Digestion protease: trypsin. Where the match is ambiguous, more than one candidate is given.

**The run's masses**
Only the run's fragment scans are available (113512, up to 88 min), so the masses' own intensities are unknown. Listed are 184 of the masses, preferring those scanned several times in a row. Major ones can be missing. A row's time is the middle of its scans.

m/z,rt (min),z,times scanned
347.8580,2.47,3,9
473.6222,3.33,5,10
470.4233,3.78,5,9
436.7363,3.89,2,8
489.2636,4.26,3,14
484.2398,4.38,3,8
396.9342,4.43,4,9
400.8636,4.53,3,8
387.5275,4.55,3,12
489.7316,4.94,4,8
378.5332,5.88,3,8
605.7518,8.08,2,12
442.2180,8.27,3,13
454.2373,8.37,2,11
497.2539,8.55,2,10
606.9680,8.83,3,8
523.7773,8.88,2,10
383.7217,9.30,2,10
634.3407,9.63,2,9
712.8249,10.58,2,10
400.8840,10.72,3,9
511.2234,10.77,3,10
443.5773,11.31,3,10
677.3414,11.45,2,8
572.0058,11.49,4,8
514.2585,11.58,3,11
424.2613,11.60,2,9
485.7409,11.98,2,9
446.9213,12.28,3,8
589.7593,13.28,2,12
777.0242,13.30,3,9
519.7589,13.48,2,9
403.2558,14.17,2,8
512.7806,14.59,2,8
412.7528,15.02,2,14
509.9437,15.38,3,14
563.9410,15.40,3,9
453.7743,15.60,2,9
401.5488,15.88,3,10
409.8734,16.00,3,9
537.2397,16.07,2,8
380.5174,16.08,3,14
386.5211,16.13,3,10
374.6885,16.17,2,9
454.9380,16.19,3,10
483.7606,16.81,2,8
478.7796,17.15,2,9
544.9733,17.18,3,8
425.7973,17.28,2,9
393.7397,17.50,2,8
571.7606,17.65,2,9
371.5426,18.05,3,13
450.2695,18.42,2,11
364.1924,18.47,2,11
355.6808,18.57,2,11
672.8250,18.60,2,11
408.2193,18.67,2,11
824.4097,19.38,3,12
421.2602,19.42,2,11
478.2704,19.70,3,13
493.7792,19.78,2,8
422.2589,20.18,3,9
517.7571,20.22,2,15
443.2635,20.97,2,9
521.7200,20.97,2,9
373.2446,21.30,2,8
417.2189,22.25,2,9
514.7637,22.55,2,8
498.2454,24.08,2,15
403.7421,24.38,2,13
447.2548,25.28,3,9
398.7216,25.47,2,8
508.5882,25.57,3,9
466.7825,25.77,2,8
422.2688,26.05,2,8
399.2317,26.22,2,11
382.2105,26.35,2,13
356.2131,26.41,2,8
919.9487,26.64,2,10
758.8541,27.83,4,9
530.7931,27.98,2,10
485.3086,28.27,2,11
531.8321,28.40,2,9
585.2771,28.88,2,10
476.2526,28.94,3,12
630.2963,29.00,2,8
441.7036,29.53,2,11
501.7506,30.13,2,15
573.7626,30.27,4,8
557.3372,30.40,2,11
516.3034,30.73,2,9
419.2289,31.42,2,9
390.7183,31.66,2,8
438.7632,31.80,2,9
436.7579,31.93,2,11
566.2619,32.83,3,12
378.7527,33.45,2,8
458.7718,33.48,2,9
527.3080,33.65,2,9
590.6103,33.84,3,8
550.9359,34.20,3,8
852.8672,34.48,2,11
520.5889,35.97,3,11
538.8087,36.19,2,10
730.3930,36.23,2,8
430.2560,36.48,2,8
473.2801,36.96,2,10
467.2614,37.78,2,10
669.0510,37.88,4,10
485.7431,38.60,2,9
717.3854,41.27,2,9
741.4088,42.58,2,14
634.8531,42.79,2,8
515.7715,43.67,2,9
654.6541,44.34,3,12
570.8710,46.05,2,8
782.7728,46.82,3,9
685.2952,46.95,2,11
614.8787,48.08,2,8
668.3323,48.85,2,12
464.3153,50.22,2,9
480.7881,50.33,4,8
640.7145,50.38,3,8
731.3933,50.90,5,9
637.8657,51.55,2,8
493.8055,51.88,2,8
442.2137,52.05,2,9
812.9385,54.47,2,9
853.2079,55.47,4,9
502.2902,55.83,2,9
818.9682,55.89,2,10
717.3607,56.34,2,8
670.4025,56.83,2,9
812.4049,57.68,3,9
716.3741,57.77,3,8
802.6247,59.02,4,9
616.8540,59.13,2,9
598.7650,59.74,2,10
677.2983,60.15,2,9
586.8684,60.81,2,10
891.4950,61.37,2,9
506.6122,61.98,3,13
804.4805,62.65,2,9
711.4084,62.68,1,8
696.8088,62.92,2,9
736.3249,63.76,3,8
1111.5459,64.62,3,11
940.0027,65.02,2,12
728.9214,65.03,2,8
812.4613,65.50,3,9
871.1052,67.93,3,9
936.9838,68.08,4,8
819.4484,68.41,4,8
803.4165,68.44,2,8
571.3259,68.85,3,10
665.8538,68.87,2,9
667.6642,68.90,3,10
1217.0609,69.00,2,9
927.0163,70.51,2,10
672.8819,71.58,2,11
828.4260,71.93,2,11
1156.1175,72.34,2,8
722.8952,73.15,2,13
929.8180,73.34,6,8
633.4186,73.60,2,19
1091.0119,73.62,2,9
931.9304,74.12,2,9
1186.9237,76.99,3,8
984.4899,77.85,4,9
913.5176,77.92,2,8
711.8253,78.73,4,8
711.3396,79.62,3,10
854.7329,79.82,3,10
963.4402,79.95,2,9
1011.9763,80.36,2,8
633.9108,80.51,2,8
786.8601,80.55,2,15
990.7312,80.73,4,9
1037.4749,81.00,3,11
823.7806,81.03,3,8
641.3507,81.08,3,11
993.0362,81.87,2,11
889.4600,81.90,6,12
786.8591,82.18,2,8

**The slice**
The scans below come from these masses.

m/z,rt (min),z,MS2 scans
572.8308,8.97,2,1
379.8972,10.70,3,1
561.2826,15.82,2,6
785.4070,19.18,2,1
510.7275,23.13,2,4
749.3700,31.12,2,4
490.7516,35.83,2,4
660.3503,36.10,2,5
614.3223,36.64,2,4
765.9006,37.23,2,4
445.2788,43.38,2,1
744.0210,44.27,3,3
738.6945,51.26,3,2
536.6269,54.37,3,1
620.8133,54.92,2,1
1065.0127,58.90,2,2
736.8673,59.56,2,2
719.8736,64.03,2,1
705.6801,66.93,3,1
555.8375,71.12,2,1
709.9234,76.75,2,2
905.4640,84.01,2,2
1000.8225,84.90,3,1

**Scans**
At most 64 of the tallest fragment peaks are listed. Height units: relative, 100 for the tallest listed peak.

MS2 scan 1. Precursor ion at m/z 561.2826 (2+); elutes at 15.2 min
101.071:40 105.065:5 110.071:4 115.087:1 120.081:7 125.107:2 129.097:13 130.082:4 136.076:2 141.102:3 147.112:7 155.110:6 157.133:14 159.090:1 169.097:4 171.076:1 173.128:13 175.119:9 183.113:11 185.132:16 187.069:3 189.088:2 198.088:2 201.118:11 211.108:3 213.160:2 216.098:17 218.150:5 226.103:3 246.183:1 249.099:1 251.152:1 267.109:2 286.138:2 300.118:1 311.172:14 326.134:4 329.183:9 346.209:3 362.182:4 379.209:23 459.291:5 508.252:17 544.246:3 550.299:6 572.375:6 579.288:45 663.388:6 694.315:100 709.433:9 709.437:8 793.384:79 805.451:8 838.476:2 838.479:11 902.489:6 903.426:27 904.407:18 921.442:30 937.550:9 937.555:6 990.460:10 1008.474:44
Candidate: LSQVDAEGFR
Match confidence: firm
Fragment assignments: 101.07: Q immonium, 120.08: F immonium, 173.13: a2, 175.12: y1, 183.11: b2-H2O, 198.09: SQ-H2O internal, 216.10: SQ internal, 286.14: VDA internal, 311.17: b3-H2O, 329.18: b3, 362.18: y3-NH3, 379.21: y3, 508.25: y4, 579.29: y5, 694.32: y6, 793.38: y7, 903.43: y8-H2O, 904.41: y8-NH3, 921.44: y8, 990.46: y9-H2O, 1008.47: y9

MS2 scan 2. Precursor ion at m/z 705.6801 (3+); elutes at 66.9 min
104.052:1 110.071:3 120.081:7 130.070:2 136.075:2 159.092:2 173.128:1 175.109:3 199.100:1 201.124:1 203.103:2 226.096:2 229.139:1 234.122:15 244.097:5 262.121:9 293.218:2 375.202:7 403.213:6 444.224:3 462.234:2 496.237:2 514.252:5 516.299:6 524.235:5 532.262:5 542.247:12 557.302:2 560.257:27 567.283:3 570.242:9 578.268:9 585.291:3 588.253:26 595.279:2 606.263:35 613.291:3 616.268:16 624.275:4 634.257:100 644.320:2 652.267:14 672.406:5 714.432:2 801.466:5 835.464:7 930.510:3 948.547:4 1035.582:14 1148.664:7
Candidate: NEIASFFGTSEESVVLPMR isolated at M+2
Match confidence: good
Fragment assignments: 104.05: M immonium, 120.08: F immonium, 244.10: b2, 403.21: y3, 516.30: y4, 644.32: y12-NH3++, 714.43: y6, 801.47: y7, 930.51: y8

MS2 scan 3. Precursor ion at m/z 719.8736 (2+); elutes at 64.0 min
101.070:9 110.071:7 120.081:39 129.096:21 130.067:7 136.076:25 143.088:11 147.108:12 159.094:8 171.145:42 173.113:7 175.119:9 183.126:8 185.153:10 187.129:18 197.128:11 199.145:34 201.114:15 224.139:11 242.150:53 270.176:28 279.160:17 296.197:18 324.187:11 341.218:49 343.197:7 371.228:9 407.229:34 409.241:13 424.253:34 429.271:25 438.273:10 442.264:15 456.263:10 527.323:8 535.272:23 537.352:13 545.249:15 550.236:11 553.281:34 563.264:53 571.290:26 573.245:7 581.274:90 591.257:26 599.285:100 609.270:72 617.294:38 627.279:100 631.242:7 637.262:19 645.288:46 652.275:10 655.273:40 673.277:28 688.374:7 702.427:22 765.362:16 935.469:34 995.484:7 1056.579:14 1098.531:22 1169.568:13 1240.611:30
Candidate: VVAAYGLLQDMMK
Match confidence: good
Fragment assignments: 101.07: Q immonium, 136.08: Y immonium, 199.15: b2, 341.22: b4, 652.28: y5, 765.36: y6, 935.47: y8, 1098.53: y9, 1169.57: y10, 1240.61: y11

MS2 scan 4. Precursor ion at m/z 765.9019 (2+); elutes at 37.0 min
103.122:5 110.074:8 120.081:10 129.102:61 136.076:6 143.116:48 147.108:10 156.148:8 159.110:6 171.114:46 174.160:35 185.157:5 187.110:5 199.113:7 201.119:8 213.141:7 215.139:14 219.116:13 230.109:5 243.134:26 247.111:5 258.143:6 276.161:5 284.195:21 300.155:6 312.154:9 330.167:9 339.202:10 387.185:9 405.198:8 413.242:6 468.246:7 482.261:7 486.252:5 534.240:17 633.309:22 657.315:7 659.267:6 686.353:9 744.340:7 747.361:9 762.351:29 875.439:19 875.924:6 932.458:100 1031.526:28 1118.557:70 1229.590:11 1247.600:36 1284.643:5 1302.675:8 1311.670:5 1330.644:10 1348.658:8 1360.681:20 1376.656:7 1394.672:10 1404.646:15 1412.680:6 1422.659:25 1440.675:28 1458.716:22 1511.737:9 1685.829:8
Candidate: AVLESVGIEVEEEK
Match confidence: firm
Fragment assignments: 129.10: y1-H2O, 143.12: a2, 171.11: b2, 215.14: LE-CO internal, 243.13: LE internal, 258.14: y2-H2O, 284.20: b3, 300.16: GIE internal, 312.15: LES-H2O internal, 330.17: LES internal, 387.19: y3-H2O, 405.20: y3, 413.24: b4, 482.26: b5-H2O, 534.24: y4, 633.31: y5, 744.34: y6-H2O, 762.35: y6, 875.44: y7, 932.46: y8, 1031.53: y9, 1118.56: y10, 1229.59: y11-H2O, 1247.60: y11, 1360.68: y12

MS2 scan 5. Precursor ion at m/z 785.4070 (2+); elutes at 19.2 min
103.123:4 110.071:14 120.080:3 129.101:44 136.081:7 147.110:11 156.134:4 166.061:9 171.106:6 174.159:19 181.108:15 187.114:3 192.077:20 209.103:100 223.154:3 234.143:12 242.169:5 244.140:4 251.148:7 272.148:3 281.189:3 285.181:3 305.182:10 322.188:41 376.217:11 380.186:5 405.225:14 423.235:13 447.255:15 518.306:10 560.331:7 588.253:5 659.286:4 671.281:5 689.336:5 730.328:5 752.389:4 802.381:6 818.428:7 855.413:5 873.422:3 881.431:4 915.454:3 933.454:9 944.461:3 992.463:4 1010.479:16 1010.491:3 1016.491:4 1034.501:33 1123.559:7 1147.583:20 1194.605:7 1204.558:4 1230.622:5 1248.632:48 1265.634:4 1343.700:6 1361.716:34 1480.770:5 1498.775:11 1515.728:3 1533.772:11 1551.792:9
Candidate: AHLTITDEEIAAASK
Match confidence: firm
Fragment assignments: 110.07: H immonium, 129.10: y1-H2O, 147.11: y1, 181.11: a2, 209.10: b2, 223.15: HL-CO internal, 234.14: y2, 251.15: HL internal, 305.18: y3, 322.19: b3, 376.22: y4, 405.23: b4-H2O, 423.24: b4, 447.26: y5, 518.31: b5-H2O, 752.39: b7, 818.43: y8, 881.43: b8, 933.45: y9, 992.46: b9-H2O, 1010.48: b9, 1016.49: y10-H2O, 1034.50: y10, 1123.56: b10, 1147.58: y11, 1194.61: b11, 1230.62: y12-H2O, 1248.63: y12, 1265.63: b12, 1343.70: y13-H2O, 1361.72: y13, 1480.77: y14-H2O, 1498.78: y14

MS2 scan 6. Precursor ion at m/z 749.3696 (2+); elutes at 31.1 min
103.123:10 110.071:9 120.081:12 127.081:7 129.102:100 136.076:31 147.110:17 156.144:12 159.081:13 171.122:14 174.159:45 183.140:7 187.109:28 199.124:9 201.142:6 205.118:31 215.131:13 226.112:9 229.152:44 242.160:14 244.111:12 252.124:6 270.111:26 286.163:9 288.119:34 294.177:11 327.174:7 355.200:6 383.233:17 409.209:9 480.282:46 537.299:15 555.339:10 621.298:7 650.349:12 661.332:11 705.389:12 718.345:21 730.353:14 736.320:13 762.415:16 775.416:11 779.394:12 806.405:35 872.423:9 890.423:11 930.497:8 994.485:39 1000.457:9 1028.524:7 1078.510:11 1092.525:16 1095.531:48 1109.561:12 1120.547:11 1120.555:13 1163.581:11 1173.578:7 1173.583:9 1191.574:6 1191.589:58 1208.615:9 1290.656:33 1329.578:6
Candidate: ADTLTSQELQDFK isolated at M+2
Match confidence: firm
Fragment assignments: 120.08: F immonium, 129.10: y1-H2O, 147.11: y1, 270.11: b3-H2O, 288.12: b3, 294.18: y2, 409.21: y3, 650.35: y5, 779.39: y6, 890.42: y7-NH3, 994.49: y8, 1078.51: y9-NH3, 1095.53: y9, 1191.59: y10-NH3, 1208.62: y10

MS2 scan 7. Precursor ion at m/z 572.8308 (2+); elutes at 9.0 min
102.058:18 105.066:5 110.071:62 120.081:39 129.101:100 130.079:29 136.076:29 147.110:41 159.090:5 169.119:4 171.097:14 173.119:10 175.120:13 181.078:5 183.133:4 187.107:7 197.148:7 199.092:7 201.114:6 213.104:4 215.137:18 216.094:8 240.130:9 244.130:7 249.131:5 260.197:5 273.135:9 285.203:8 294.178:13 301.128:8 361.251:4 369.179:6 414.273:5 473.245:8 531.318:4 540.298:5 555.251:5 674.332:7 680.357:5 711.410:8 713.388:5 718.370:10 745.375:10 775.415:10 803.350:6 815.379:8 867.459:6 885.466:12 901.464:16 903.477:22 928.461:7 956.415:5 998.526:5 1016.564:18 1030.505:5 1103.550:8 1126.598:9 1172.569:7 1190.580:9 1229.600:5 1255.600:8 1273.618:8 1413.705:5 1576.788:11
Candidate: KLEDQVATLK
Match confidence: good
Fragment assignments: 129.10: y1-H2O, 260.20: y2, 414.27: y4-H2O, 713.39: b6, 867.46: b8-H2O, 885.47: b8, 903.48: y8, 1016.56: y9

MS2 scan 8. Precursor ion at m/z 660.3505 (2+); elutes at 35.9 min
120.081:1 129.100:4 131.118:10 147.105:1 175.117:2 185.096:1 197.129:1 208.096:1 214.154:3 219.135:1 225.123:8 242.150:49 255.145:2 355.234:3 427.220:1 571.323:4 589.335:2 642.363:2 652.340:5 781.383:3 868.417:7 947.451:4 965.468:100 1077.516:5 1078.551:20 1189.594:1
Candidate: LQIPSELGYGSR
Match confidence: firm
Fragment assignments: 175.12: y1, 214.15: a2, 225.12: b2-NH3, 242.15: b2, 355.23: b3, 427.22: IPSE internal, 652.34: y6, 781.38: y7, 868.42: y8, 947.45: y9-H2O, 965.47: y9, 1078.55: y10, 1189.59: y11-NH3

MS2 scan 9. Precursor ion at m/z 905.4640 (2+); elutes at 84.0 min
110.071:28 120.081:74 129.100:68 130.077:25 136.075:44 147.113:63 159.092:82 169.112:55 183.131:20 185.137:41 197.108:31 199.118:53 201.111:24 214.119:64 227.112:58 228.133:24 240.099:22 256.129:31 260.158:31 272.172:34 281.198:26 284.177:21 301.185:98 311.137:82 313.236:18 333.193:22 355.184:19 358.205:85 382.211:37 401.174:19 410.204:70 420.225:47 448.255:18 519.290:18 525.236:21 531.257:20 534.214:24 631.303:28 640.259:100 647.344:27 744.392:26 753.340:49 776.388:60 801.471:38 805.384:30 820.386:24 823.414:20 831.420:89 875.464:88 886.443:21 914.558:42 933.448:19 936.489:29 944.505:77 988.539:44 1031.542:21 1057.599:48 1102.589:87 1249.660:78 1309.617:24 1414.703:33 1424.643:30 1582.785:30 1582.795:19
Candidate: LNGSWFNIVEQVSWK isolated at M+3
Match confidence: fair
Also possible: LN[Deamidated]GSWFNIVEQVSWK isolated at M+2 (speculative)
The 1 Da shift has two readings: isotope or deamidation.
Fragment assignments (top candidate): 120.08: F immonium, 147.11: y1, 159.09: W immonium, 228.13: b2, 333.19: y2, 420.23: y3, 519.29: y4, 647.34: y5, 776.39: y6, 875.46: y7, 988.54: y8, 1031.54: b9, 1102.59: y9, 1249.66: y10

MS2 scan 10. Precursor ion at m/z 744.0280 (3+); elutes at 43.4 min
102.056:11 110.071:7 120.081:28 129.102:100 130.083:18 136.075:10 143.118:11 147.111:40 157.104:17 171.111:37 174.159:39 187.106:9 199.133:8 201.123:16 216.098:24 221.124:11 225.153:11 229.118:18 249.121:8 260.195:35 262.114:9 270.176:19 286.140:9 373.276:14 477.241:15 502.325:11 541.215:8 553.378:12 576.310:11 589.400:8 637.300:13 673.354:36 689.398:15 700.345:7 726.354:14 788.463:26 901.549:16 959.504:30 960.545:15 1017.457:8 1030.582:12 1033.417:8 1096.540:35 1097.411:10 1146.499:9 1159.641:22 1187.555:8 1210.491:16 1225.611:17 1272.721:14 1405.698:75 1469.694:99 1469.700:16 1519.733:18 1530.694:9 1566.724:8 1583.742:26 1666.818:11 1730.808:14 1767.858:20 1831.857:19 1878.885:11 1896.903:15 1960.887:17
Candidate: LGVETFNPM[Oxidation]EHGDDAVEILK
Match confidence: firm
Fragment assignments: 102.06: E immonium, 110.07: H immonium, 120.08: F immonium, 129.10: y1-H2O, 143.12: a2, 147.11: y1, 171.11: b2, 260.20: y2, 270.18: b3, 286.14: GVE internal, 373.28: y3, 502.33: y4, 726.35: y13-H2O++, 959.50: y9, 1225.61: y11, 1405.70: y13-CH4SO, 1469.69: y13, 1519.73: y14-CH4SO, 1566.72: y14-NH3, 1583.74: y14, 1666.82: y15-CH4SO, 1730.81: y15, 1767.86: y16-CH4SO, 1831.86: y16, 1896.90: y17-CH4SO, 1960.89: y17
Likely co-fragmented peptide: SQIEEIVLVGGSTR [z=2] - 216.10: b2, 477.24: y5, 576.31: y6, 689.40: y7, 788.46: y8, 901.55: y9, 1272.72: y12

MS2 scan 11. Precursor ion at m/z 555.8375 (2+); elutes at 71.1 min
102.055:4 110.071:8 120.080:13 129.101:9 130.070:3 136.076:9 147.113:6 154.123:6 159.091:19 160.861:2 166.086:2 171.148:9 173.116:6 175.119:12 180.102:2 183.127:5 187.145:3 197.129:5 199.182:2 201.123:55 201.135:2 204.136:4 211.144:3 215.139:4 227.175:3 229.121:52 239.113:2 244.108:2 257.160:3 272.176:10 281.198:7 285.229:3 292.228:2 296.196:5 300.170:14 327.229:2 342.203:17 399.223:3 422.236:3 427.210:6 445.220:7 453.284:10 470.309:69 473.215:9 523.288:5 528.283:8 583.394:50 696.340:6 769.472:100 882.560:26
Candidate: DLLWIPVVR
Match confidence: firm
Fragment assignments: 159.09: W immonium, 175.12: y1, 197.13: PV internal, 199.18: LL-CO internal, 201.12: a2, 211.14: IP internal, 227.18: LL internal, 229.12: b2, 257.16: y2-NH3, 272.18: LW-CO internal, 296.20: PVV internal, 300.17: LW internal, 342.20: b3, 453.28: y4-NH3, 470.31: y4, 528.28: b4, 583.39: y5, 769.47: y6, 882.56: y7

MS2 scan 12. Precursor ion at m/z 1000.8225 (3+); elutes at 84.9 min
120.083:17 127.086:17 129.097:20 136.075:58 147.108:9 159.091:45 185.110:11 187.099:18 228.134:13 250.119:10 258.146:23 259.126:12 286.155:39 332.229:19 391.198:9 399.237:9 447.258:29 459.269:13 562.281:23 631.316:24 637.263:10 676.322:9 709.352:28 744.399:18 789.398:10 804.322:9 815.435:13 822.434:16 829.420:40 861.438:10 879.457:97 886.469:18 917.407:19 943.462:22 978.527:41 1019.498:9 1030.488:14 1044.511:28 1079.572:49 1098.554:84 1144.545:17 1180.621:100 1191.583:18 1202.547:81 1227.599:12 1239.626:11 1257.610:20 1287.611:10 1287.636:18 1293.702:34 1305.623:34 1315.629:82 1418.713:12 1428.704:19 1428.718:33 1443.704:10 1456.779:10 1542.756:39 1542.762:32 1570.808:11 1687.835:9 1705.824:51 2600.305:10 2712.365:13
Candidate: IIDGYQVETPDYWLNFTNPWEIER isolated at M+2
Match confidence: good
Fragment assignments: 120.08: F immonium, 136.08: Y immonium, 159.09: W immonium, 286.16: y2-H2O, 391.20: YQV internal, 399.24: y3-H2O, 562.28: b5, 829.42: y6, 943.46: y7, 1019.50: b9, 1044.51: y8, 1098.55: b10-H2O, 1191.58: y9, 1287.61: y10-H2O, 1305.62: y10, 1418.71: y11

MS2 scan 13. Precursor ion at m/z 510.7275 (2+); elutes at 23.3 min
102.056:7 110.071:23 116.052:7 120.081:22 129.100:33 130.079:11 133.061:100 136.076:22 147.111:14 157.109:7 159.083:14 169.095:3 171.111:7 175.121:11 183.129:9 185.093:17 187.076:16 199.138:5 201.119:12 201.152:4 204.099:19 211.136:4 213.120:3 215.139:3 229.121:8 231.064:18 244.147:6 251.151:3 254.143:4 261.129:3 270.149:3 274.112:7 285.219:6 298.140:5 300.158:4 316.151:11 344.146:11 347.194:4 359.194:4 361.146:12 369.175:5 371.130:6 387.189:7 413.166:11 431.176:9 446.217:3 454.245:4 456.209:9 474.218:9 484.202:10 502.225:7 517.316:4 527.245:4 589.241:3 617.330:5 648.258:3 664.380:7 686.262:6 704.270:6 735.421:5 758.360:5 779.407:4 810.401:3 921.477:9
Candidate: TVDDNEEAK
Match confidence: tentative
Fragment assignments: 102.06: E immonium, 147.11: y1, 201.12: b2, 298.14: b3-H2O, 316.15: b3, 344.15: y6-H2O++, 347.19: y3, 413.17: b4-H2O, 431.18: b4

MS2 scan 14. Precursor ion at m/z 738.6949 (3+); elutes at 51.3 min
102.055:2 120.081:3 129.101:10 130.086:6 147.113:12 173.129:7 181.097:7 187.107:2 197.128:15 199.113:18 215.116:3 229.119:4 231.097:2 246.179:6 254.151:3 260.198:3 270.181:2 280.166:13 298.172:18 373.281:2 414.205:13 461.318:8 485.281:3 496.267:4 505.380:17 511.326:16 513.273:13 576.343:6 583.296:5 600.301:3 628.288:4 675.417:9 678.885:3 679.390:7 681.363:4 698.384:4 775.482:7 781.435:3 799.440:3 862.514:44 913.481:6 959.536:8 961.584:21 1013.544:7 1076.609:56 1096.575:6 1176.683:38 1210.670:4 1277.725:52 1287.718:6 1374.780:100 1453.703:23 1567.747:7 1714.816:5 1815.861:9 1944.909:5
Compared with scan 10, the neutral mass is about 16.00 Da lighter. Recurring here: that scan's b3, y1, y2 and y3. Moved by the same mass: scan 10's y13 to 1453.70, y14 to 1567.75, y15 to 1714.82, y16 to 1815.86, y17 to 1944.91.
Candidate: LGVETFNPMEHGDDAVEILK
Match confidence: good
Fragment assignments: 102.06: E immonium, 120.08: F immonium, 129.10: y1-H2O, 130.09: y1-NH3, 147.11: y1, 260.20: y2, 270.18: b3, 373.28: y3, 628.29: b11++, 1096.58: y10, 1453.70: y13, 1567.75: y14, 1714.82: y15, 1815.86: y16, 1944.91: y17

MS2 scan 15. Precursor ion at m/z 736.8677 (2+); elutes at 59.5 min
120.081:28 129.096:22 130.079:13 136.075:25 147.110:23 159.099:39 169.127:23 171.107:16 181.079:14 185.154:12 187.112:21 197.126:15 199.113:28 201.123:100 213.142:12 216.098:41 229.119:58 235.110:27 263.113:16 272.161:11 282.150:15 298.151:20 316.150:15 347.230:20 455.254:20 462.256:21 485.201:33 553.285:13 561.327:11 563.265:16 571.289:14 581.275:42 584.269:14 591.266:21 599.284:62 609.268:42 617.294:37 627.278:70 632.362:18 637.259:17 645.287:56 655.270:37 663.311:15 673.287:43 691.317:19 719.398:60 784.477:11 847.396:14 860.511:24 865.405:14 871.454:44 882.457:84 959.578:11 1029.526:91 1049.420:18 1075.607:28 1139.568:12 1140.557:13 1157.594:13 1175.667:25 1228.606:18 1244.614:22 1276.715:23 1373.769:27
Candidate: DLSQFYSAVDSIK
Match confidence: firm
Fragment assignments: 120.08: F immonium, 136.08: Y immonium, 147.11: y1, 201.12: a2, 229.12: b2, 316.15: b3, 347.23: y3, 462.26: y4, 561.33: y5, 632.36: y6, 719.40: y7, 882.46: y8, 1029.53: y9, 1139.57: y10-H2O, 1140.56: y10-NH3, 1157.59: y10, 1244.61: y11

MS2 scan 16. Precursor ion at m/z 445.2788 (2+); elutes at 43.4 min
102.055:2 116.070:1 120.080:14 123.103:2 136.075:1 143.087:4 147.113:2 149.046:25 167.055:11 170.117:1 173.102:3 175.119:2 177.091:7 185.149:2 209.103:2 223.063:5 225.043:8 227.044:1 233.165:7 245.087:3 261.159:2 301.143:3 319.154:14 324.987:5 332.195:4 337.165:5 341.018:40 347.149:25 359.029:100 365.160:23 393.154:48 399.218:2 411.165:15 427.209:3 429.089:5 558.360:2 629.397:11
Candidate: FLAILGGAK
Match confidence: speculative
Fragment assignments: 120.08: F immonium, 147.11: y1, 233.17: a2, 261.16: b2, 332.20: b3, 558.36: b5, 629.40: y7

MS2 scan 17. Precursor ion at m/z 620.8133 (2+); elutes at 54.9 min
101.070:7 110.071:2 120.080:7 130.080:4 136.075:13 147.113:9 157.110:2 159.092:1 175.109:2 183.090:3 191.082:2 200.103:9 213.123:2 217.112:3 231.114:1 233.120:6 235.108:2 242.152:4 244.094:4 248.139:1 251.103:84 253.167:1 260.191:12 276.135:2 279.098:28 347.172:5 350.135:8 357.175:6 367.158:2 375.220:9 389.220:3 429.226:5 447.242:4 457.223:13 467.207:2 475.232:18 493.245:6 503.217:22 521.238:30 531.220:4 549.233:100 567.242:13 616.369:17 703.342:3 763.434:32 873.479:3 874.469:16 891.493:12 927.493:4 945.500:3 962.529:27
Candidate: DYAQFLQDLK
Match confidence: firm
Fragment assignments: 101.07: Q immonium, 120.08: F immonium, 136.08: Y immonium, 147.11: y1, 200.10: AQ internal, 235.11: YA internal, 242.15: LQ internal, 244.09: QD internal, 248.14: QF-CO internal, 251.10: a2, 276.14: QF internal, 279.10: b2, 347.17: AQF internal, 350.14: b3, 357.18: LQD internal, 375.22: y3, 389.22: QFL internal, 616.37: y5, 763.43: y6, 873.48: y7-H2O, 874.47: y7-NH3, 891.49: y7, 945.50: y8-NH3, 962.53: y8

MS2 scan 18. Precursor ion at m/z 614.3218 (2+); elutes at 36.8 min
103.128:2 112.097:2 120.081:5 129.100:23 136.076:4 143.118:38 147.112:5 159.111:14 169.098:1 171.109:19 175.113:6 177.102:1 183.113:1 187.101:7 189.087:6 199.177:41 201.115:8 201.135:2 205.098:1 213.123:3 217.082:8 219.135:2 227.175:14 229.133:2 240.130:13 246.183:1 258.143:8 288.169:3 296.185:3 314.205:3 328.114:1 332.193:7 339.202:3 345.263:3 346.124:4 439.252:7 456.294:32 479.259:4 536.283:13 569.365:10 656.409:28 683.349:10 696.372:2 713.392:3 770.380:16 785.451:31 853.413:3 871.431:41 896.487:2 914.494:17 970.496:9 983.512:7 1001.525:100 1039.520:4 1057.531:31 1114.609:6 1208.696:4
Candidate: AVSVTSFGFGQK
Match confidence: firm
Fragment assignments: 120.08: F immonium, 129.10: y1-H2O, 143.12: a2, 147.11: y1, 240.13: b3-H2O, 258.14: b3, 332.19: y3, 339.20: b4-H2O, 479.26: y4, 536.28: y5, 683.35: y6, 770.38: y7, 853.41: y8-H2O, 871.43: y8, 970.50: y9, 1039.52: y10-H2O, 1057.53: y10
Likely co-fragmented peptide: LLSEESLPAIR [z=2] - 227.18: b2, 314.21: b3, 456.29: y4, 656.41: y6, 785.45: y7, 914.49: y8, 1001.53: y9, 1114.61: y10

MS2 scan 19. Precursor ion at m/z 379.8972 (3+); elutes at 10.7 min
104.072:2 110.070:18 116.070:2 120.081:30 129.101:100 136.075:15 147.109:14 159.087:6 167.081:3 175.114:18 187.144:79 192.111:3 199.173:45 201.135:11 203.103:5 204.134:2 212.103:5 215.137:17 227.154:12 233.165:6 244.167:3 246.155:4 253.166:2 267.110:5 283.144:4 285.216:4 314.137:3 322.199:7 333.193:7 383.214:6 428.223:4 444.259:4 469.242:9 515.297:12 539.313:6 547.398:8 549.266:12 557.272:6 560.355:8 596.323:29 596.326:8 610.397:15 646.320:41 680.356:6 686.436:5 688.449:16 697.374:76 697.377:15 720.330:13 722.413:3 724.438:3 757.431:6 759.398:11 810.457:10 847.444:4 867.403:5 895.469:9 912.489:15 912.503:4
Candidate: TIIITGGVHAR
Match confidence: firm
Fragment assignments: 110.07: H immonium, 187.14: a2, 192.11: y3++, 215.14: b2, 246.16: y2, 383.21: y3, 596.33: y6, 697.37: y7, 810.46: y8

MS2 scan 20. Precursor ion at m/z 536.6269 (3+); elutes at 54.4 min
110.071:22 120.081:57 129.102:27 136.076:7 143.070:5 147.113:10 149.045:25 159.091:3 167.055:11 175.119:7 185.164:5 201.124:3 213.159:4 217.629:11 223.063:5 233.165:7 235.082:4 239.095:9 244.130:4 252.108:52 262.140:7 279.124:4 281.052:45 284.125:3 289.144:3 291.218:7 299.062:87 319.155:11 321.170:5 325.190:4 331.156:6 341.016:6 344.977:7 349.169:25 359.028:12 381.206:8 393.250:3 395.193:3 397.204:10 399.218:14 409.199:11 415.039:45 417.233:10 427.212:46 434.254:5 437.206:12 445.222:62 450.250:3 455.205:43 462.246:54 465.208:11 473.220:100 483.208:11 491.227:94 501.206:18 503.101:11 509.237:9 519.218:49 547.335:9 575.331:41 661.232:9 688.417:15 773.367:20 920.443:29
Candidate: unknown

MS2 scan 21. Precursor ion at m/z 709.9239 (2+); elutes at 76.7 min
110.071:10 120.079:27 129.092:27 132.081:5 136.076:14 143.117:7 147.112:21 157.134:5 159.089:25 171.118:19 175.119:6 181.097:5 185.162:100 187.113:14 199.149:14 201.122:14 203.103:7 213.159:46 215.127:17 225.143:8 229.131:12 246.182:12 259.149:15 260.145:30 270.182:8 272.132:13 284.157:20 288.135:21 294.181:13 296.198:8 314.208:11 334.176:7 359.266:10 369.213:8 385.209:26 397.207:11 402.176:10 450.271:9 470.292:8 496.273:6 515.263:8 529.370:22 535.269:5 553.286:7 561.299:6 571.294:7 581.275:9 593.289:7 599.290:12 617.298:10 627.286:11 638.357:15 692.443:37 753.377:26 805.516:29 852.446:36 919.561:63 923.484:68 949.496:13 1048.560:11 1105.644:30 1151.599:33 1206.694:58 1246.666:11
Candidate: VITWNLYGLLVK
Match confidence: firm
Fragment assignments: 136.08: Y immonium, 147.11: y1, 159.09: W immonium, 185.16: a2, 213.16: b2, 246.18: y2, 288.14: TW internal, 296.20: b3-H2O, 314.21: b3, 334.18: LYG internal, 359.27: y3, 402.18: TWN internal, 515.26: ITWN internal, 529.37: y5, 692.44: y6, 805.52: y7, 919.56: y8, 1105.64: y9, 1206.69: y10
Likely co-fragmented peptide: LGVDIAVDSTGVFK [z=2] - 270.18: b3, 294.18: y2, 385.21: b4, 450.27: y4, 753.38: y7, 852.45: y8, 923.48: y9, 1151.60: y11

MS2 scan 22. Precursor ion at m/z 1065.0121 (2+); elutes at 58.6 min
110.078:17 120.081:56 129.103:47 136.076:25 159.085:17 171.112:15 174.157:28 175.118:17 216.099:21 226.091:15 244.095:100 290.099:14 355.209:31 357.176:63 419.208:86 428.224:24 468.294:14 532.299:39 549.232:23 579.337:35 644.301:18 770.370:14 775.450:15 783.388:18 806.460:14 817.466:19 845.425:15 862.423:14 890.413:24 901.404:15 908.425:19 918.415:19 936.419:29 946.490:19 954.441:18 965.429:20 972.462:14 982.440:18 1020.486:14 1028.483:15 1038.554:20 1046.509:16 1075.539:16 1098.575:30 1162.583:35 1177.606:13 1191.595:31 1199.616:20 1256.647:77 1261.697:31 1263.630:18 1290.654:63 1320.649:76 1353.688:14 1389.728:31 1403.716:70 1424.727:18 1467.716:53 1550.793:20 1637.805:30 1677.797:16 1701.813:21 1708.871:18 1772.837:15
Candidate: NEIASFFGTSEESVVLPM[Oxidation]R
Match confidence: firm
Fragment assignments: 120.08: F immonium, 175.12: y1, 216.10: a2, 244.10: b2, 355.21: y3-CH4SO, 357.18: b3, 419.21: y3, 468.29: y4-CH4SO, 532.30: y4, 644.30: b6-H2O, 817.47: y7, 946.49: y8, 1075.54: y9, 1098.58: y10-CH4SO, 1162.58: y10, 1256.65: y12-CH4SO, 1263.63: y11, 1320.65: y12, 1403.72: y13-CH4SO, 1467.72: y13, 1550.79: y14-CH4SO, 1701.81: y15, 1772.84: y16

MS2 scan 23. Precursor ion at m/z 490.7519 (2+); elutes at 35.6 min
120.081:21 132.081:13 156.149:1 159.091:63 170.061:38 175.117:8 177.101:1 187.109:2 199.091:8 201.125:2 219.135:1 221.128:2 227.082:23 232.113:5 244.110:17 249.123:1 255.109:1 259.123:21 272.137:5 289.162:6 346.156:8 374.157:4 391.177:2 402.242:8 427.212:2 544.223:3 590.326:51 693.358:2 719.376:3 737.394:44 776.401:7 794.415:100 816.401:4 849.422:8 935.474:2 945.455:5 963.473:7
Candidate: WGFTSLNR
Match confidence: firm
Fragment assignments: 120.08: F immonium, 159.09: W immonium, 175.12: y1, 201.13: SL internal, 221.13: FT-CO internal, 244.11: b2, 249.12: FT internal, 272.14: y2-NH3, 289.16: y2, 391.18: b3, 402.24: y3, 590.33: y5, 737.39: y6, 776.40: y7-H2O, 794.42: y7

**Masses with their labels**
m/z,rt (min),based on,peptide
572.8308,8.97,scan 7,KLEDQVATLK
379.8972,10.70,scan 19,TIIITGGVHAR
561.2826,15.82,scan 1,LSQVDAEGFR
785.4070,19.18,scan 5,AHLTITDEEIAAASK
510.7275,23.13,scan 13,TVDDNEEAK (only a guess)
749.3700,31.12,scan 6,ADTLTSQELQDFK isolated at M+2
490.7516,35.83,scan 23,WGFTSLNR
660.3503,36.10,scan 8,LQIPSELGYGSR
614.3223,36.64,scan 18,AVSVTSFGFGQK
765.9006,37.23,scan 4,AVLESVGIEVEEEK
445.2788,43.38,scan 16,FLAILGGAK (only a guess)
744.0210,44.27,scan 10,LGVETFNPM[Oxidation]EHGDDAVEILK
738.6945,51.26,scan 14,LGVETFNPMEHGDDAVEILK
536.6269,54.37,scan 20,not assigned
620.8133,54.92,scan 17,DYAQFLQDLK
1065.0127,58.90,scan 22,NEIASFFGTSEESVVLPM[Oxidation]R
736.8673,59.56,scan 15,DLSQFYSAVDSIK
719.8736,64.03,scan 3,VVAAYGLLQDMMK
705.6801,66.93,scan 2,NEIASFFGTSEESVVLPMR isolated at M+2
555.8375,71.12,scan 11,DLLWIPVVR
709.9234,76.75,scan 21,VITWNLYGLLVK
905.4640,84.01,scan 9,LNGSWFNIVEQVSWK isolated at M+3 (uncertain)
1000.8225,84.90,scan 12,IIDGYQVETPDYWLNFTNPWEIER isolated at M+2